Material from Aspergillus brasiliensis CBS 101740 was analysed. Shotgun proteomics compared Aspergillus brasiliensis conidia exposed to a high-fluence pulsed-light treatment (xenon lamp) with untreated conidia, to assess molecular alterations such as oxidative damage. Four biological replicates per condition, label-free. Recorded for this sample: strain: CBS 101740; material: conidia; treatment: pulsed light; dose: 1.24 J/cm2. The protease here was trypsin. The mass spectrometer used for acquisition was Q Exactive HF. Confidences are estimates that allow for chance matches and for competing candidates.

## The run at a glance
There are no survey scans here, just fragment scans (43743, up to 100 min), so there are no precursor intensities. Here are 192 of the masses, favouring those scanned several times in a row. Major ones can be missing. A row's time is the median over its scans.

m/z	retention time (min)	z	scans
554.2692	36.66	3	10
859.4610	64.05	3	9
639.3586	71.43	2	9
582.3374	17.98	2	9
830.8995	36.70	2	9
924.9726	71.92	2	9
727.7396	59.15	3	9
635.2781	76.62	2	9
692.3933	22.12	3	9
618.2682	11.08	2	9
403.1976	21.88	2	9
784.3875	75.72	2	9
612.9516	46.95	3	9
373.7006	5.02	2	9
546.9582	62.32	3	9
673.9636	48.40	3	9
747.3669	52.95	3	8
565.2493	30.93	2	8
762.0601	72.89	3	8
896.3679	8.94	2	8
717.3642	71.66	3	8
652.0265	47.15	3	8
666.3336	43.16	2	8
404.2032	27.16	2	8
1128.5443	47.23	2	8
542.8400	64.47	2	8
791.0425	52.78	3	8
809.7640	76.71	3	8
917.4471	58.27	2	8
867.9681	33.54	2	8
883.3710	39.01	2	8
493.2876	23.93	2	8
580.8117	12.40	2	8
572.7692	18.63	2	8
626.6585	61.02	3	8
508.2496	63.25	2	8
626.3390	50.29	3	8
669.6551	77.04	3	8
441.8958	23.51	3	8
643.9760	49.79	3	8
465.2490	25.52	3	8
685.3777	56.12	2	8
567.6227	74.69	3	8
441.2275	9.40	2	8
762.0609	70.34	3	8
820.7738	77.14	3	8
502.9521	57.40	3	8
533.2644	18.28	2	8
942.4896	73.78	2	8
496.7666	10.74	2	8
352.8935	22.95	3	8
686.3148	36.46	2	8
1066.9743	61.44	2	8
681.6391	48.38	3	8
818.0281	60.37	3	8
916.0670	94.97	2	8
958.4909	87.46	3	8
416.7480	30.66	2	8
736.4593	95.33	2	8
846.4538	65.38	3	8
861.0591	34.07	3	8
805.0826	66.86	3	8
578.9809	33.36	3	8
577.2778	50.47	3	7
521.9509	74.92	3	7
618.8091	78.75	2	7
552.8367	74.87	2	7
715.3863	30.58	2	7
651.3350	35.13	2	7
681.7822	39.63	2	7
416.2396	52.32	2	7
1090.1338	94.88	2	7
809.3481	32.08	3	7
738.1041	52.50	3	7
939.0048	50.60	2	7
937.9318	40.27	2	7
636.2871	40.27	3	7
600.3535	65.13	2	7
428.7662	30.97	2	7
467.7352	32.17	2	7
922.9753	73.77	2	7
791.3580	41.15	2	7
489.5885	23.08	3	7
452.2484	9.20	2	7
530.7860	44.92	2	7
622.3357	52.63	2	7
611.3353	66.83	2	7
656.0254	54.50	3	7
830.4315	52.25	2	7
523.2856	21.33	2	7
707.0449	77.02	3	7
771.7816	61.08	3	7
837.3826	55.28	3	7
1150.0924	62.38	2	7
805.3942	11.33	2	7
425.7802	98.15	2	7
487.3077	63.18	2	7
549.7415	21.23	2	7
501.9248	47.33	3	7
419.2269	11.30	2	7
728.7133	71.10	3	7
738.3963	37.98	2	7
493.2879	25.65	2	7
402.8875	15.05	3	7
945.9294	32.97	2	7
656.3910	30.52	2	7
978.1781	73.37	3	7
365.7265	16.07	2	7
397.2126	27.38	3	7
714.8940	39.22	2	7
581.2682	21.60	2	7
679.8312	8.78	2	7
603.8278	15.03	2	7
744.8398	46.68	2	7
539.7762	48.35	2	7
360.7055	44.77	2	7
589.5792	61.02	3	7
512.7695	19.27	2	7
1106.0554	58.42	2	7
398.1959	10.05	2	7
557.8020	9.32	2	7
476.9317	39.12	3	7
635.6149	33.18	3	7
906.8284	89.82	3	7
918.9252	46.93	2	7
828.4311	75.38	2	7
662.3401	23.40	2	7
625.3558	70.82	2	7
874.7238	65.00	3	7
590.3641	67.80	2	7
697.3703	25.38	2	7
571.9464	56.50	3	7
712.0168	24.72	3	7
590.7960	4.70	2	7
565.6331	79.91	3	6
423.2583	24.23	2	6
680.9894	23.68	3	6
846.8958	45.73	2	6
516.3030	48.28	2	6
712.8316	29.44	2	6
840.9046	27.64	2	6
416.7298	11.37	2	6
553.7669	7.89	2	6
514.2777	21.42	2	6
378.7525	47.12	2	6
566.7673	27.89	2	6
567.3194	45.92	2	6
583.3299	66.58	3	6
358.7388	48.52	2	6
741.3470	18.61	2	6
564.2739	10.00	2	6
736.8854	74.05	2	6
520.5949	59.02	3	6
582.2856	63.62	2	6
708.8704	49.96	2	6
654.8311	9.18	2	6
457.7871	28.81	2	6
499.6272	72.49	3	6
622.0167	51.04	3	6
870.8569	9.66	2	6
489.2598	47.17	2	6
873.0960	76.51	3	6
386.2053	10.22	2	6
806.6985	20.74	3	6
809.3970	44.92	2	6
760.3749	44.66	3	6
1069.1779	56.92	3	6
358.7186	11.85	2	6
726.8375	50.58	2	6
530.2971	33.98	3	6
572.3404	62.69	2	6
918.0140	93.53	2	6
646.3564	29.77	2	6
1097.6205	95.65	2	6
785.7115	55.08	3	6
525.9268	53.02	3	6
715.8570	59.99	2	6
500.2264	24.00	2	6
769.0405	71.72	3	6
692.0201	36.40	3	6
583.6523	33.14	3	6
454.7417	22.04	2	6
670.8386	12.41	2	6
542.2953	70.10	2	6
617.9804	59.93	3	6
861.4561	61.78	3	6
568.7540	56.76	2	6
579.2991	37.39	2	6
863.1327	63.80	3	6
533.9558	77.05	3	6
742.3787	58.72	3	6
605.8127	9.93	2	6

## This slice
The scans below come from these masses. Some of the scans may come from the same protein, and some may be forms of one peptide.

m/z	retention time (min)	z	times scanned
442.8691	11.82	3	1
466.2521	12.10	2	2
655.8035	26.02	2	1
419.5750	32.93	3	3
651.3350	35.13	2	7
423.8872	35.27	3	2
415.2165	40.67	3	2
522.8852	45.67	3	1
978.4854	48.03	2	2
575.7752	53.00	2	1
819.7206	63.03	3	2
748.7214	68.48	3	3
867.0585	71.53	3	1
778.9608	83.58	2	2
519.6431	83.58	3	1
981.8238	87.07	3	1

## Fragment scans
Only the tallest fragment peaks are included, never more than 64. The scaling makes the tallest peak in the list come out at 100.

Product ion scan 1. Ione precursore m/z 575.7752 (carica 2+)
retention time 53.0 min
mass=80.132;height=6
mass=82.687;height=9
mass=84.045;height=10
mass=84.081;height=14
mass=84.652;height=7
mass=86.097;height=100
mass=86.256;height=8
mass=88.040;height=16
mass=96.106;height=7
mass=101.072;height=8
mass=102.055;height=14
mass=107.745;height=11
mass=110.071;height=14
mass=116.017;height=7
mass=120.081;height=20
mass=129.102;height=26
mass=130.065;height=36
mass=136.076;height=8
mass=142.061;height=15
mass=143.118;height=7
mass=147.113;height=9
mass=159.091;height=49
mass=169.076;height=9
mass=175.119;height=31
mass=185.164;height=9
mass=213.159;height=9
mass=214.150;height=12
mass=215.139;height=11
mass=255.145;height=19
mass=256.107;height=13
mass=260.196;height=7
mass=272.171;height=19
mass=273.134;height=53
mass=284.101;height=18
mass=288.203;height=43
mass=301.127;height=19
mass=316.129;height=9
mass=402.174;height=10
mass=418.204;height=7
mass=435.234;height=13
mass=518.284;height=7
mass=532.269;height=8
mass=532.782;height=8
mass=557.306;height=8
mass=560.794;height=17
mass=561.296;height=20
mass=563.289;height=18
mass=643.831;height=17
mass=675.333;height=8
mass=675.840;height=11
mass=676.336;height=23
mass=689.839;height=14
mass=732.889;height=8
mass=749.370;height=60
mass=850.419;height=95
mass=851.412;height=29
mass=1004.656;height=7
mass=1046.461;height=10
Interpreted peaks:
175.119 y1 +R
272.171 y2 +P
435.234 y3 +Y
563.289 y4 +Q
749.370 y5 +W
850.419 y6 +T
301.127 b2 +NW
402.174 b3 +T
255.145 y2-NH3
418.204 y3-NH3
284.101 b2-NH3
273.134 a2
84.045 immonium Q-NH3
101.072 immonium Q
136.076 immonium Y
159.091 immonium W
Peptide call: NWTWQYPR, confident

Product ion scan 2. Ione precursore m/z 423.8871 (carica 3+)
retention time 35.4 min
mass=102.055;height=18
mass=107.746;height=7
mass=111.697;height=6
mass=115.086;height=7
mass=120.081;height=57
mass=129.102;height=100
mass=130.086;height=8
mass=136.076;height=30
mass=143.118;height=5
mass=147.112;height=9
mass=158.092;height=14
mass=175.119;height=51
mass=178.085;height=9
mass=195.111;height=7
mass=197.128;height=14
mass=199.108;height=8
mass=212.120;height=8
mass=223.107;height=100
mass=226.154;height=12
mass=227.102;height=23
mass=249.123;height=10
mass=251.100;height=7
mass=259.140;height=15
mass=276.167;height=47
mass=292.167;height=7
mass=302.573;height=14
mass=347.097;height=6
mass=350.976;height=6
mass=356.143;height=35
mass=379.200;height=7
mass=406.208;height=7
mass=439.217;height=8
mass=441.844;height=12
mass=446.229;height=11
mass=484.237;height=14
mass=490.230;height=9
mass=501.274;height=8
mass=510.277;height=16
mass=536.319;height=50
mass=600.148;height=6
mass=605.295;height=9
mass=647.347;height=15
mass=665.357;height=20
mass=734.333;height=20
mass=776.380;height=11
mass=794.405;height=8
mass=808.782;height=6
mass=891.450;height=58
Interpreted peaks:
175.119 y1 +R
276.167 y2 +T
212.120 y3^2 +F
536.319 y4 +L
665.357 y5 +E
794.405 y6 +E
891.450 y7 +P
446.229 y7^2
510.277 y8^2 +K
251.100 b2 +SY
379.200 b3 +K
605.295 b5 +PE
734.333 b6 +E
158.092 y1-NH3
259.140 y2-NH3
406.208 y3-NH3
647.347 y5-H2O
776.380 y6-H2O
501.274 y8-H2O^2
223.107 a2
199.108 int. PE-CO
226.154 int. KP
227.102 int. PE
249.123 int. FT
292.167 int. YK
356.143 int. PEE
484.237 int. KPEE
102.055 immonium E
120.081 immonium F
136.076 immonium Y
Peptide call: SYKPEELFTR, confident

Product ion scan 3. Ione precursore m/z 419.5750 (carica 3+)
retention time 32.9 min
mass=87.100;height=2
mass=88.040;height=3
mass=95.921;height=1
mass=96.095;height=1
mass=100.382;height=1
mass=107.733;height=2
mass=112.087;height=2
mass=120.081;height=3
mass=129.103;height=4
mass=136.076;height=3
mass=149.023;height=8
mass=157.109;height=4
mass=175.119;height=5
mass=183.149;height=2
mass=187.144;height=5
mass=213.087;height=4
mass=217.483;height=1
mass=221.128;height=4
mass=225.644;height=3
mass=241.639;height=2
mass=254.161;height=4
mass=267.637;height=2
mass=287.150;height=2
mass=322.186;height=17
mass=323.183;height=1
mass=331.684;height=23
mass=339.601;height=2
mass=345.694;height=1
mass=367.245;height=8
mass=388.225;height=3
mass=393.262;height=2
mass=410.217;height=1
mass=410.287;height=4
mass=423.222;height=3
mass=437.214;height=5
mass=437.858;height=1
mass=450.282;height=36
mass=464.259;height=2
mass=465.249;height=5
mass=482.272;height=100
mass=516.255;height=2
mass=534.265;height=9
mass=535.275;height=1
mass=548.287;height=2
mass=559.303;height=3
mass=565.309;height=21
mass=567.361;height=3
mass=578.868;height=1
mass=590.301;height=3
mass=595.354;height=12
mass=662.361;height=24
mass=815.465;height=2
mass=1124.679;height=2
Interpreted peaks:
450.282 y3 +FRK
225.644 y3^2
565.309 y4 +D
662.361 y5 +P
331.684 y5^2
388.225 y6^2 +L
254.161 b2 +RP
367.245 b3 +L
482.272 b4 +D
241.639 b4^2
595.354 b5 +L
129.103 y1-H2O
548.287 y4-NH3
175.119 b3-H2O^2
464.259 b4-H2O
465.249 b4-NH3
567.361 a5
213.087 int. PD
516.255 int. PDFR
88.040 immonium D
112.087 immonium R-NH3
120.081 immonium F
Peptide call: RPLDLPDFRK, confident

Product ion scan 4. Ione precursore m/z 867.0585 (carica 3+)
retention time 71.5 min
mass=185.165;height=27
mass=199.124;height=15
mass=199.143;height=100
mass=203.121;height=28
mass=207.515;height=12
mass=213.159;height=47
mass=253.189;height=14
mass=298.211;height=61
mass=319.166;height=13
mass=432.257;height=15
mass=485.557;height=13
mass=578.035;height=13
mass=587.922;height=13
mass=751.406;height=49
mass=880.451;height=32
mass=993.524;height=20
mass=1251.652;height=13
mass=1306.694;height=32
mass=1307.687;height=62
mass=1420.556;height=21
Interpreted peaks:
319.166 y3 +SGR
432.257 y4 +L
751.406 y7 +GYV
880.451 y8 +E
993.524 y9 +L
1420.556 b12
203.121 a2
Peptide call: VMEM[+15.9949]LSEHTC[+57.0215]EGWLEGYVLSGR, possible or VM[+15.9949]EMLSEHTC[+57.0215]EGWLEGYVLSGR, unlikely

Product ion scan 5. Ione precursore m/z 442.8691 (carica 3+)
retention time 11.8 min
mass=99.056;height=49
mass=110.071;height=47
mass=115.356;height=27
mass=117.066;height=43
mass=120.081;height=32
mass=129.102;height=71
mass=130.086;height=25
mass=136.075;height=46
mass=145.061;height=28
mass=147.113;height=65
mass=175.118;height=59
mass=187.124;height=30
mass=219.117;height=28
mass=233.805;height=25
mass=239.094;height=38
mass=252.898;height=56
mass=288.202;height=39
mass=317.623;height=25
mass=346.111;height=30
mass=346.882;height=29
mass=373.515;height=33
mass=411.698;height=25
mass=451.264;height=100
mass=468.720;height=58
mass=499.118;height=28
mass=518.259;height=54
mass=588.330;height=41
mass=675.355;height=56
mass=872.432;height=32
Interpreted peaks:
175.118 y1 +R
288.202 y2 +L
451.264 y3 +Y
675.355 y5 +SH
411.698 y6^2 +M[+15.9949]
468.720 y7^2 +N
518.259 y8^2 +V
145.061 b2 +GS
872.432 y7-CH4SO
117.066 a2
110.071 immonium H
136.075 immonium Y
Peptide call: GSM[+15.9949]VNM[+15.9949]SHYLR, confident

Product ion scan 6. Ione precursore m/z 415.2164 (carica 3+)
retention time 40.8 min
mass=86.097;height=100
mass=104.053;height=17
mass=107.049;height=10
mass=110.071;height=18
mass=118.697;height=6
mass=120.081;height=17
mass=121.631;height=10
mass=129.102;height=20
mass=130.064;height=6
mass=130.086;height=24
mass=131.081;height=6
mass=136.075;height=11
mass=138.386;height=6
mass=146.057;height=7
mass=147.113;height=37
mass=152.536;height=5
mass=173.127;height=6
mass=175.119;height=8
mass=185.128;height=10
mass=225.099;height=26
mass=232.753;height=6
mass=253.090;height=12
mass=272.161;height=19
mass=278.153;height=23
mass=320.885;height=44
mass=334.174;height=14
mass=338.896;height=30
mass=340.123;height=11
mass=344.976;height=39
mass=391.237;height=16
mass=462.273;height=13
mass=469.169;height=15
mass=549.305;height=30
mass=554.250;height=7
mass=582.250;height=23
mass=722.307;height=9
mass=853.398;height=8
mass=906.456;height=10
Interpreted peaks:
147.113 y1 +K
278.153 y2 +M
391.237 y3 +L
462.273 y4 +A
549.305 y5 +S
906.456 y8 +DEL
582.250 b5
853.398 b8 +LSA
129.102 y1-H2O
130.086 y1-NH3
173.127 a2
185.128 int. AL
225.099 int. SH
253.090 int. HD
272.161 int. LSA
340.123 int. SHD
469.169 int. SHDE
86.097 immonium L/I
104.053 immonium M
110.071 immonium H
Peptide call: ISHDELSALMK, confident

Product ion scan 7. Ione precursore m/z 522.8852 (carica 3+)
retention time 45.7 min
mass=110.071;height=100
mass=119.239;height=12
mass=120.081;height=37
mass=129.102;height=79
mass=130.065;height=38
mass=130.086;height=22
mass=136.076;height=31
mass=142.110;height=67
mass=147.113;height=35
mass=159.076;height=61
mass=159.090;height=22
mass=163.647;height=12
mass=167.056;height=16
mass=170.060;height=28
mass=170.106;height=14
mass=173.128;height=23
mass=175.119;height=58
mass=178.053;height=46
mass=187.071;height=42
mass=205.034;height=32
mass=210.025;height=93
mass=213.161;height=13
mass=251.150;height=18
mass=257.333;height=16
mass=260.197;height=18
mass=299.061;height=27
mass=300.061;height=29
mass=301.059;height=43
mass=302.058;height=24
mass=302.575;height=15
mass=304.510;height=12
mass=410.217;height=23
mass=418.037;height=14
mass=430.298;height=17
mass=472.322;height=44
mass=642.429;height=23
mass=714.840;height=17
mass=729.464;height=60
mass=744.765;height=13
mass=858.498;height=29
Interpreted peaks: no ion series assigned
Peptide call: unassigned

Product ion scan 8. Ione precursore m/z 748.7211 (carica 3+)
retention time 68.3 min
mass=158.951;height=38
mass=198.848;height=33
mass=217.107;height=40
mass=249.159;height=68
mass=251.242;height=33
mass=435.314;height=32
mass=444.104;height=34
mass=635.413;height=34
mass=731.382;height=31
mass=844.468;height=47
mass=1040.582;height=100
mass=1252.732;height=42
Interpreted peaks:
731.382 y6
844.468 y7 +L
1040.582 y9 +PV
1252.732 y11 +VL
249.159 a2
Peptide call: YLNPC[+57.0215]TDGAVLPVLHLNGYK, possible

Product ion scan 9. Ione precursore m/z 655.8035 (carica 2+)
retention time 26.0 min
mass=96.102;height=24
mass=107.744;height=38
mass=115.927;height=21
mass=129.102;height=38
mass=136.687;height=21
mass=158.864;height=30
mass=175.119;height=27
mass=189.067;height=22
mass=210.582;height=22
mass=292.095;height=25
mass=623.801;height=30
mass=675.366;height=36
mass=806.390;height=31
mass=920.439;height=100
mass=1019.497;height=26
Interpreted peaks:
175.119 y1 +R
675.366 y5
806.390 y6 +M
920.439 y7 +N
1019.497 y8 +V
292.095 b3 +GSM[+15.9949]
623.801 parent-CH4SO^2
Peptide call: GSM[+15.9949]VNMSHYLR, confident

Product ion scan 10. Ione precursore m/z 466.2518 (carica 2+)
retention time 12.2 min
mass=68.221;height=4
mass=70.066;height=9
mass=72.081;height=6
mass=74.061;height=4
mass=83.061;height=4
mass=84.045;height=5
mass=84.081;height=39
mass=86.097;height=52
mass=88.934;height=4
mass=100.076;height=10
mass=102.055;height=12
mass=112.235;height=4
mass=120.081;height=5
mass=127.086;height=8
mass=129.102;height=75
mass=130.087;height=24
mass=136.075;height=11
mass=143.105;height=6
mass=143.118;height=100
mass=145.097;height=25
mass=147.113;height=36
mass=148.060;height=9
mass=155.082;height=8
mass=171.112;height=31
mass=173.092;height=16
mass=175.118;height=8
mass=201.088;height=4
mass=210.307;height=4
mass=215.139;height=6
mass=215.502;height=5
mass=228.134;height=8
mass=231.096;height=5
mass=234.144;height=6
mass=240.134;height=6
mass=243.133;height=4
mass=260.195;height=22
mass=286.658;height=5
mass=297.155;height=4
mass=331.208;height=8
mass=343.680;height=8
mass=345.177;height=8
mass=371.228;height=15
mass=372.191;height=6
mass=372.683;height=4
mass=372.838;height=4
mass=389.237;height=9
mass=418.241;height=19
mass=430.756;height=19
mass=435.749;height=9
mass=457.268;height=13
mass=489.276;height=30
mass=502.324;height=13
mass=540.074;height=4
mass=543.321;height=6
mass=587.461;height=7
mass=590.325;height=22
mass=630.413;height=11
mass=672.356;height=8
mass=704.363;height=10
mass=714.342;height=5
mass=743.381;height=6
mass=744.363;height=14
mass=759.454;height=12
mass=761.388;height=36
Interpreted peaks:
175.118 y1 +R
331.208 y3 +GV
418.241 y4 +S
489.276 y5 +A
590.325 y6 +T
704.363 y7 +N
761.388 y8 +G
171.112 b2 +GL
228.134 b3 +G
286.658 y6-H2O^2
343.680 y7-H2O^2
743.381 y8-H2O
744.363 y8-NH3
372.191 y8-H2O^2
372.683 y8-NH3^2
143.118 a2
145.097 int. TA-CO
155.082 int. TA-H2O
173.092 int. TA
72.081 immonium V
74.061 immonium T
86.097 immonium L/I
Peptide call: GLGNTASGVR, confident

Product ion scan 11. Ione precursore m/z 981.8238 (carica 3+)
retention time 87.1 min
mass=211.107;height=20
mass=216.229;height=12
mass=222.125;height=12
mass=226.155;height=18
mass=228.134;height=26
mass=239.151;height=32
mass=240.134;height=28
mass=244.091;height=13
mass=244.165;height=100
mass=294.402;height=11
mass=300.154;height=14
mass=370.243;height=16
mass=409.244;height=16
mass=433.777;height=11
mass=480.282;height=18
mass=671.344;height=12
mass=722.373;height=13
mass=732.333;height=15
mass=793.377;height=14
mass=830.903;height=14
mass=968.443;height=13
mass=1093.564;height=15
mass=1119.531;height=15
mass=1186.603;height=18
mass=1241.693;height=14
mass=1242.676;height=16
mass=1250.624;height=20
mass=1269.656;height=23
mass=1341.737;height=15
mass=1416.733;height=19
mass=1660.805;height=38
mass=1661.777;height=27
Interpreted peaks:
409.244 y3 +YVK
480.282 y4 +A
1269.656 y11
1416.733 y12 +F
1660.805 y14 +DE
830.903 y14^2
1093.564 y19^2
1186.603 y21^2 +GE
1250.624 y23^2 +GA
228.134 b2 +VQ
211.107 b2-NH3
300.154 int. GEL
370.243 int. KIQ
Peptide call: VQDTGAGELADLIDEFSEGKIQFAYVK, probable

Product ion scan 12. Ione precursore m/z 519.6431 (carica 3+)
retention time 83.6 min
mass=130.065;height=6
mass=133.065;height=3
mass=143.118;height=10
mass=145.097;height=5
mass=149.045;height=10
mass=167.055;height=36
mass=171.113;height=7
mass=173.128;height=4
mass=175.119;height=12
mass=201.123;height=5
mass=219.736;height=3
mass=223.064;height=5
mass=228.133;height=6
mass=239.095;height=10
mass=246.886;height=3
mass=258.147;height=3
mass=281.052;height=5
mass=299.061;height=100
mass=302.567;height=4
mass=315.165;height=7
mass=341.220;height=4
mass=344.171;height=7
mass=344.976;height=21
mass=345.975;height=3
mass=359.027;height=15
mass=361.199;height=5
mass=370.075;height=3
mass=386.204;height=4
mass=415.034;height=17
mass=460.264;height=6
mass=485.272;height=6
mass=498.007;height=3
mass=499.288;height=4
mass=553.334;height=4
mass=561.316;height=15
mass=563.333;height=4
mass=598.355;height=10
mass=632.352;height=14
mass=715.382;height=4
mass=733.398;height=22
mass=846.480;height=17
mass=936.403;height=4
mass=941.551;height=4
Interpreted peaks:
175.119 y1 +R
361.199 y2 +W
460.264 y3 +V
561.316 y4 +T
632.352 y5 +A
733.398 y6 +T
846.480 y7 +L
171.113 b2 +VA
258.147 b3 +S
485.272 b5 +LN
598.355 b6 +I
344.171 y2-NH3
715.382 y6-H2O
941.551 y8-H2O
143.118 a2
315.165 int. SLN
341.220 int. LNI
386.204 int. ASLN
Peptide call: VASLNILLTATVWR, confident

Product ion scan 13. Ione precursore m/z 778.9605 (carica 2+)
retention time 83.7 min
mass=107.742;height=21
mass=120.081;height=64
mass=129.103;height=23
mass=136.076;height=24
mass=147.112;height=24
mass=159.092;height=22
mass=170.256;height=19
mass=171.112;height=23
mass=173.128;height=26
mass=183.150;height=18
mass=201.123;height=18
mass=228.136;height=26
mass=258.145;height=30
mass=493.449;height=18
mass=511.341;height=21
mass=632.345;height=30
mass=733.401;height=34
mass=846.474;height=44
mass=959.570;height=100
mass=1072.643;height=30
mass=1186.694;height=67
The same neutral mass as scan 12, at another charge and at about the same time. Shared peaks include scan 12's b2, b3, y5, y6 and y7.
Interpreted peaks:
632.345 y5
733.401 y6 +T
846.474 y7 +L
959.570 y8 +L
1072.643 y9 +I
1186.694 y10 +N
171.112 b2 +VA
258.145 b3 +S
173.128 int. SL-CO
201.123 int. SL
228.136 int. LN
159.092 immonium W
Peptide call: VASLNILLTATVWR, confident

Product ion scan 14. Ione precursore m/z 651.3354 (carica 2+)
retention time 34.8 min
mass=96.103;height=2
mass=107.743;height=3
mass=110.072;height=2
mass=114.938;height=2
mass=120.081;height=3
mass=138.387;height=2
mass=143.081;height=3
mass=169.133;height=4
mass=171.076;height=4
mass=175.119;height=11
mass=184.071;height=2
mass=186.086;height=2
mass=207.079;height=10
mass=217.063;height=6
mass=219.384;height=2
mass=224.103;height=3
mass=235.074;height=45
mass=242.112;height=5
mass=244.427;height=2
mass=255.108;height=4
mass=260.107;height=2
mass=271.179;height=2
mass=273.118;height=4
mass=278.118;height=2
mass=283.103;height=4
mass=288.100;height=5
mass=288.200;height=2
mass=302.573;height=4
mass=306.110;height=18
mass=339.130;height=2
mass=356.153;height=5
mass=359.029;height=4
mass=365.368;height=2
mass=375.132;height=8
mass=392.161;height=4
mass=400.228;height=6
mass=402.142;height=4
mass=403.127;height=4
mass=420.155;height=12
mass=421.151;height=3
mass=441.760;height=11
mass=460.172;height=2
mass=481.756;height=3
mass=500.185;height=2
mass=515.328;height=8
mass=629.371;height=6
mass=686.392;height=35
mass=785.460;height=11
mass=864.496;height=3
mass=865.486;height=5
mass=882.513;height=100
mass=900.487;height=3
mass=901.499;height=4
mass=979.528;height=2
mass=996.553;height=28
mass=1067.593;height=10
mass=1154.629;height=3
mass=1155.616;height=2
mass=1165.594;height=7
Interpreted peaks:
175.119 y1 +R
288.200 y2 +L
515.328 y5 +GGL
629.371 y6 +N
686.392 y7 +G
785.460 y8 +V
882.513 y9 +P
441.760 y9^2
996.553 y10 +N
1067.593 y11 +A
1154.629 y12 +S
235.074 b2 +M[+15.9949]S
306.110 b3 +A
420.155 b4 +N
271.179 y2-NH3
865.486 y9-NH3
979.528 y10-NH3
171.076 b2-CH4SO
217.063 b2-H2O
242.112 b3-CH4SO
288.100 b3-H2O
356.153 b4-CH4SO
402.142 b4-H2O
403.127 b4-NH3
500.185 b5-NH3
207.079 a2
278.118 a3
392.161 a4
186.086 int. AN
255.108 int. SAN-H2O
273.118 int. SAN
Peptide call: M[+15.9949]SANPVGNGGLLR, confident

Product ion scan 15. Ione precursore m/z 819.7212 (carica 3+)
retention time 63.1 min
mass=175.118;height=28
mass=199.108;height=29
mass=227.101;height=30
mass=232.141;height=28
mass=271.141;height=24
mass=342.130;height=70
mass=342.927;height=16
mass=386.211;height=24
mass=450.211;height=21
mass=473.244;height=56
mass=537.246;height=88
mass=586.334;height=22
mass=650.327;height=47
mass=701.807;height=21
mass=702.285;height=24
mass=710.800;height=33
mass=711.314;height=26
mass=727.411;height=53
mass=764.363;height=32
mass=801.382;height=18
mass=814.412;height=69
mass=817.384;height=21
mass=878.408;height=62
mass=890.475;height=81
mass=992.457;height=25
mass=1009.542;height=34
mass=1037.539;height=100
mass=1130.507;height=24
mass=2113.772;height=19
Interpreted peaks:
175.118 y1 +R
232.141 y2 +G
450.211 y4 +M[+15.9949]A
537.246 y5 +S
650.327 y6 +L
764.363 y7 +N
878.408 y9 +GG
992.457 y10 +N
710.800 y14^2
727.411 b6
890.475 b7 +Y
1037.539 b8 +F
386.211 y4-CH4SO
473.244 y5-CH4SO
814.412 y9-CH4SO
1130.507 y12-CH4SO
701.807 y14-H2O^2
702.285 y14-NH3^2
1009.542 a8
199.108 int. PE-CO
227.101 int. PE
342.130 int. PED
Peptide call: KVWLAEYFPEDSNGGNLSM[+15.9949]AGR, confident

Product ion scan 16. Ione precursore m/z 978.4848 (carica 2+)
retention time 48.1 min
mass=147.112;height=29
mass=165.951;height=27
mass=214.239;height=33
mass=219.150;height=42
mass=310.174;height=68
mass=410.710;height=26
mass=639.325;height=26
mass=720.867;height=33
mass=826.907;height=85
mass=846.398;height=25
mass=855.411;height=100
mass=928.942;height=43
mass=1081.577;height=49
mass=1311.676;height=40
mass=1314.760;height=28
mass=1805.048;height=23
Interpreted peaks:
147.112 y1 +K
310.174 y2 +Y
639.325 y5 +SEI
1081.577 y9
1311.676 y11 +TE
720.867 y12^2 +E
826.907 y14^2 +PD
855.411 y15^2 +G
928.942 y16^2 +F
846.398 y15-H2O^2
219.150 a2
Peptide call: VFGPDETESNKLSEIYK, confident

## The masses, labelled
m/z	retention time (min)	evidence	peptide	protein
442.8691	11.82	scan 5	GSM[+15.9949]VNM[+15.9949]SHYLR	Xylulose 5-phosphate/Fructose 6-phosphate phosphoketolase N-terminal domain-containing protein (A0A1L9U589)
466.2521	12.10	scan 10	GLGNTASGVR	Xylulose 5-phosphate/Fructose 6-phosphate phosphoketolase N-terminal domain-containing protein (A0A1L9U589)
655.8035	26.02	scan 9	GSM[+15.9949]VNMSHYLR	Xylulose 5-phosphate/Fructose 6-phosphate phosphoketolase N-terminal domain-containing protein (A0A1L9U589)
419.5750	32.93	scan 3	RPLDLPDFRK	Xylulose 5-phosphate/Fructose 6-phosphate phosphoketolase N-terminal domain-containing protein (A0A1L9U589)
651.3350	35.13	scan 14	M[+15.9949]SANPVGNGGLLR	Xylulose 5-phosphate/Fructose 6-phosphate phosphoketolase N-terminal domain-containing protein (A0A1L9U589)
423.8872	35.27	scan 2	SYKPEELFTR	Xylulose 5-phosphate/Fructose 6-phosphate phosphoketolase N-terminal domain-containing protein (A0A1L9U589)
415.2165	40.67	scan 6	ISHDELSALMK	Xylulose 5-phosphate/Fructose 6-phosphate phosphoketolase N-terminal domain-containing protein (A0A1L9U589)
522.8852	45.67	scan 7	unlabelled	-
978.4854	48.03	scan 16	VFGPDETESNKLSEIYK	Xylulose 5-phosphate/Fructose 6-phosphate phosphoketolase N-terminal domain-containing protein (A0A1L9U589)
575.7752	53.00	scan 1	NWTWQYPR	Xylulose 5-phosphate/Fructose 6-phosphate phosphoketolase N-terminal domain-containing protein (A0A1L9U589)
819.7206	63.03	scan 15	KVWLAEYFPEDSNGGNLSM[+15.9949]AGR	Xylulose 5-phosphate/Fructose 6-phosphate phosphoketolase N-terminal domain-containing protein (A0A1L9U589)
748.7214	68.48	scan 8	YLNPC[+57.0215]TDGAVLPVLHLNGYK (uncertain)	Xylulose 5-phosphate/Fructose 6-phosphate phosphoketolase N-terminal domain-containing protein (A0A1L9U589), if the peptide is right
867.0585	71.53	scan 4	VMEM[+15.9949]LSEHTC[+57.0215]EGWLEGYVLSGR (site uncertain)	Xylulose 5-phosphate/Fructose 6-phosphate phosphoketolase N-terminal domain-containing protein (A0A1L9U589)
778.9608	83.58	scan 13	VASLNILLTATVWR	Xylulose 5-phosphate/Fructose 6-phosphate phosphoketolase N-terminal domain-containing protein (A0A1L9U589)
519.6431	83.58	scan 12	VASLNILLTATVWR	Xylulose 5-phosphate/Fructose 6-phosphate phosphoketolase N-terminal domain-containing protein (A0A1L9U589)
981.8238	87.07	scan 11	VQDTGAGELADLIDEFSEGKIQFAYVK	Actin binding protein (A0A1L9U2R1)

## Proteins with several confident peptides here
- Scans 1, 2, 3, 4, 5, 6, 9, 10, 12, 13, 14, 15 and 16: 11 peptides of Xylulose 5-phosphate/Fructose 6-phosphate phosphoketolase N-terminal domain-containing protein (ASPBRDRAFT_137379, A0A1L9U589). These scans cover residues 236-246, 348-357, 376-398, 412-422, 434-450, 454-497, 534-547, 767-776 and 802-809 of its 815 residues. Scan 8 may belong here too.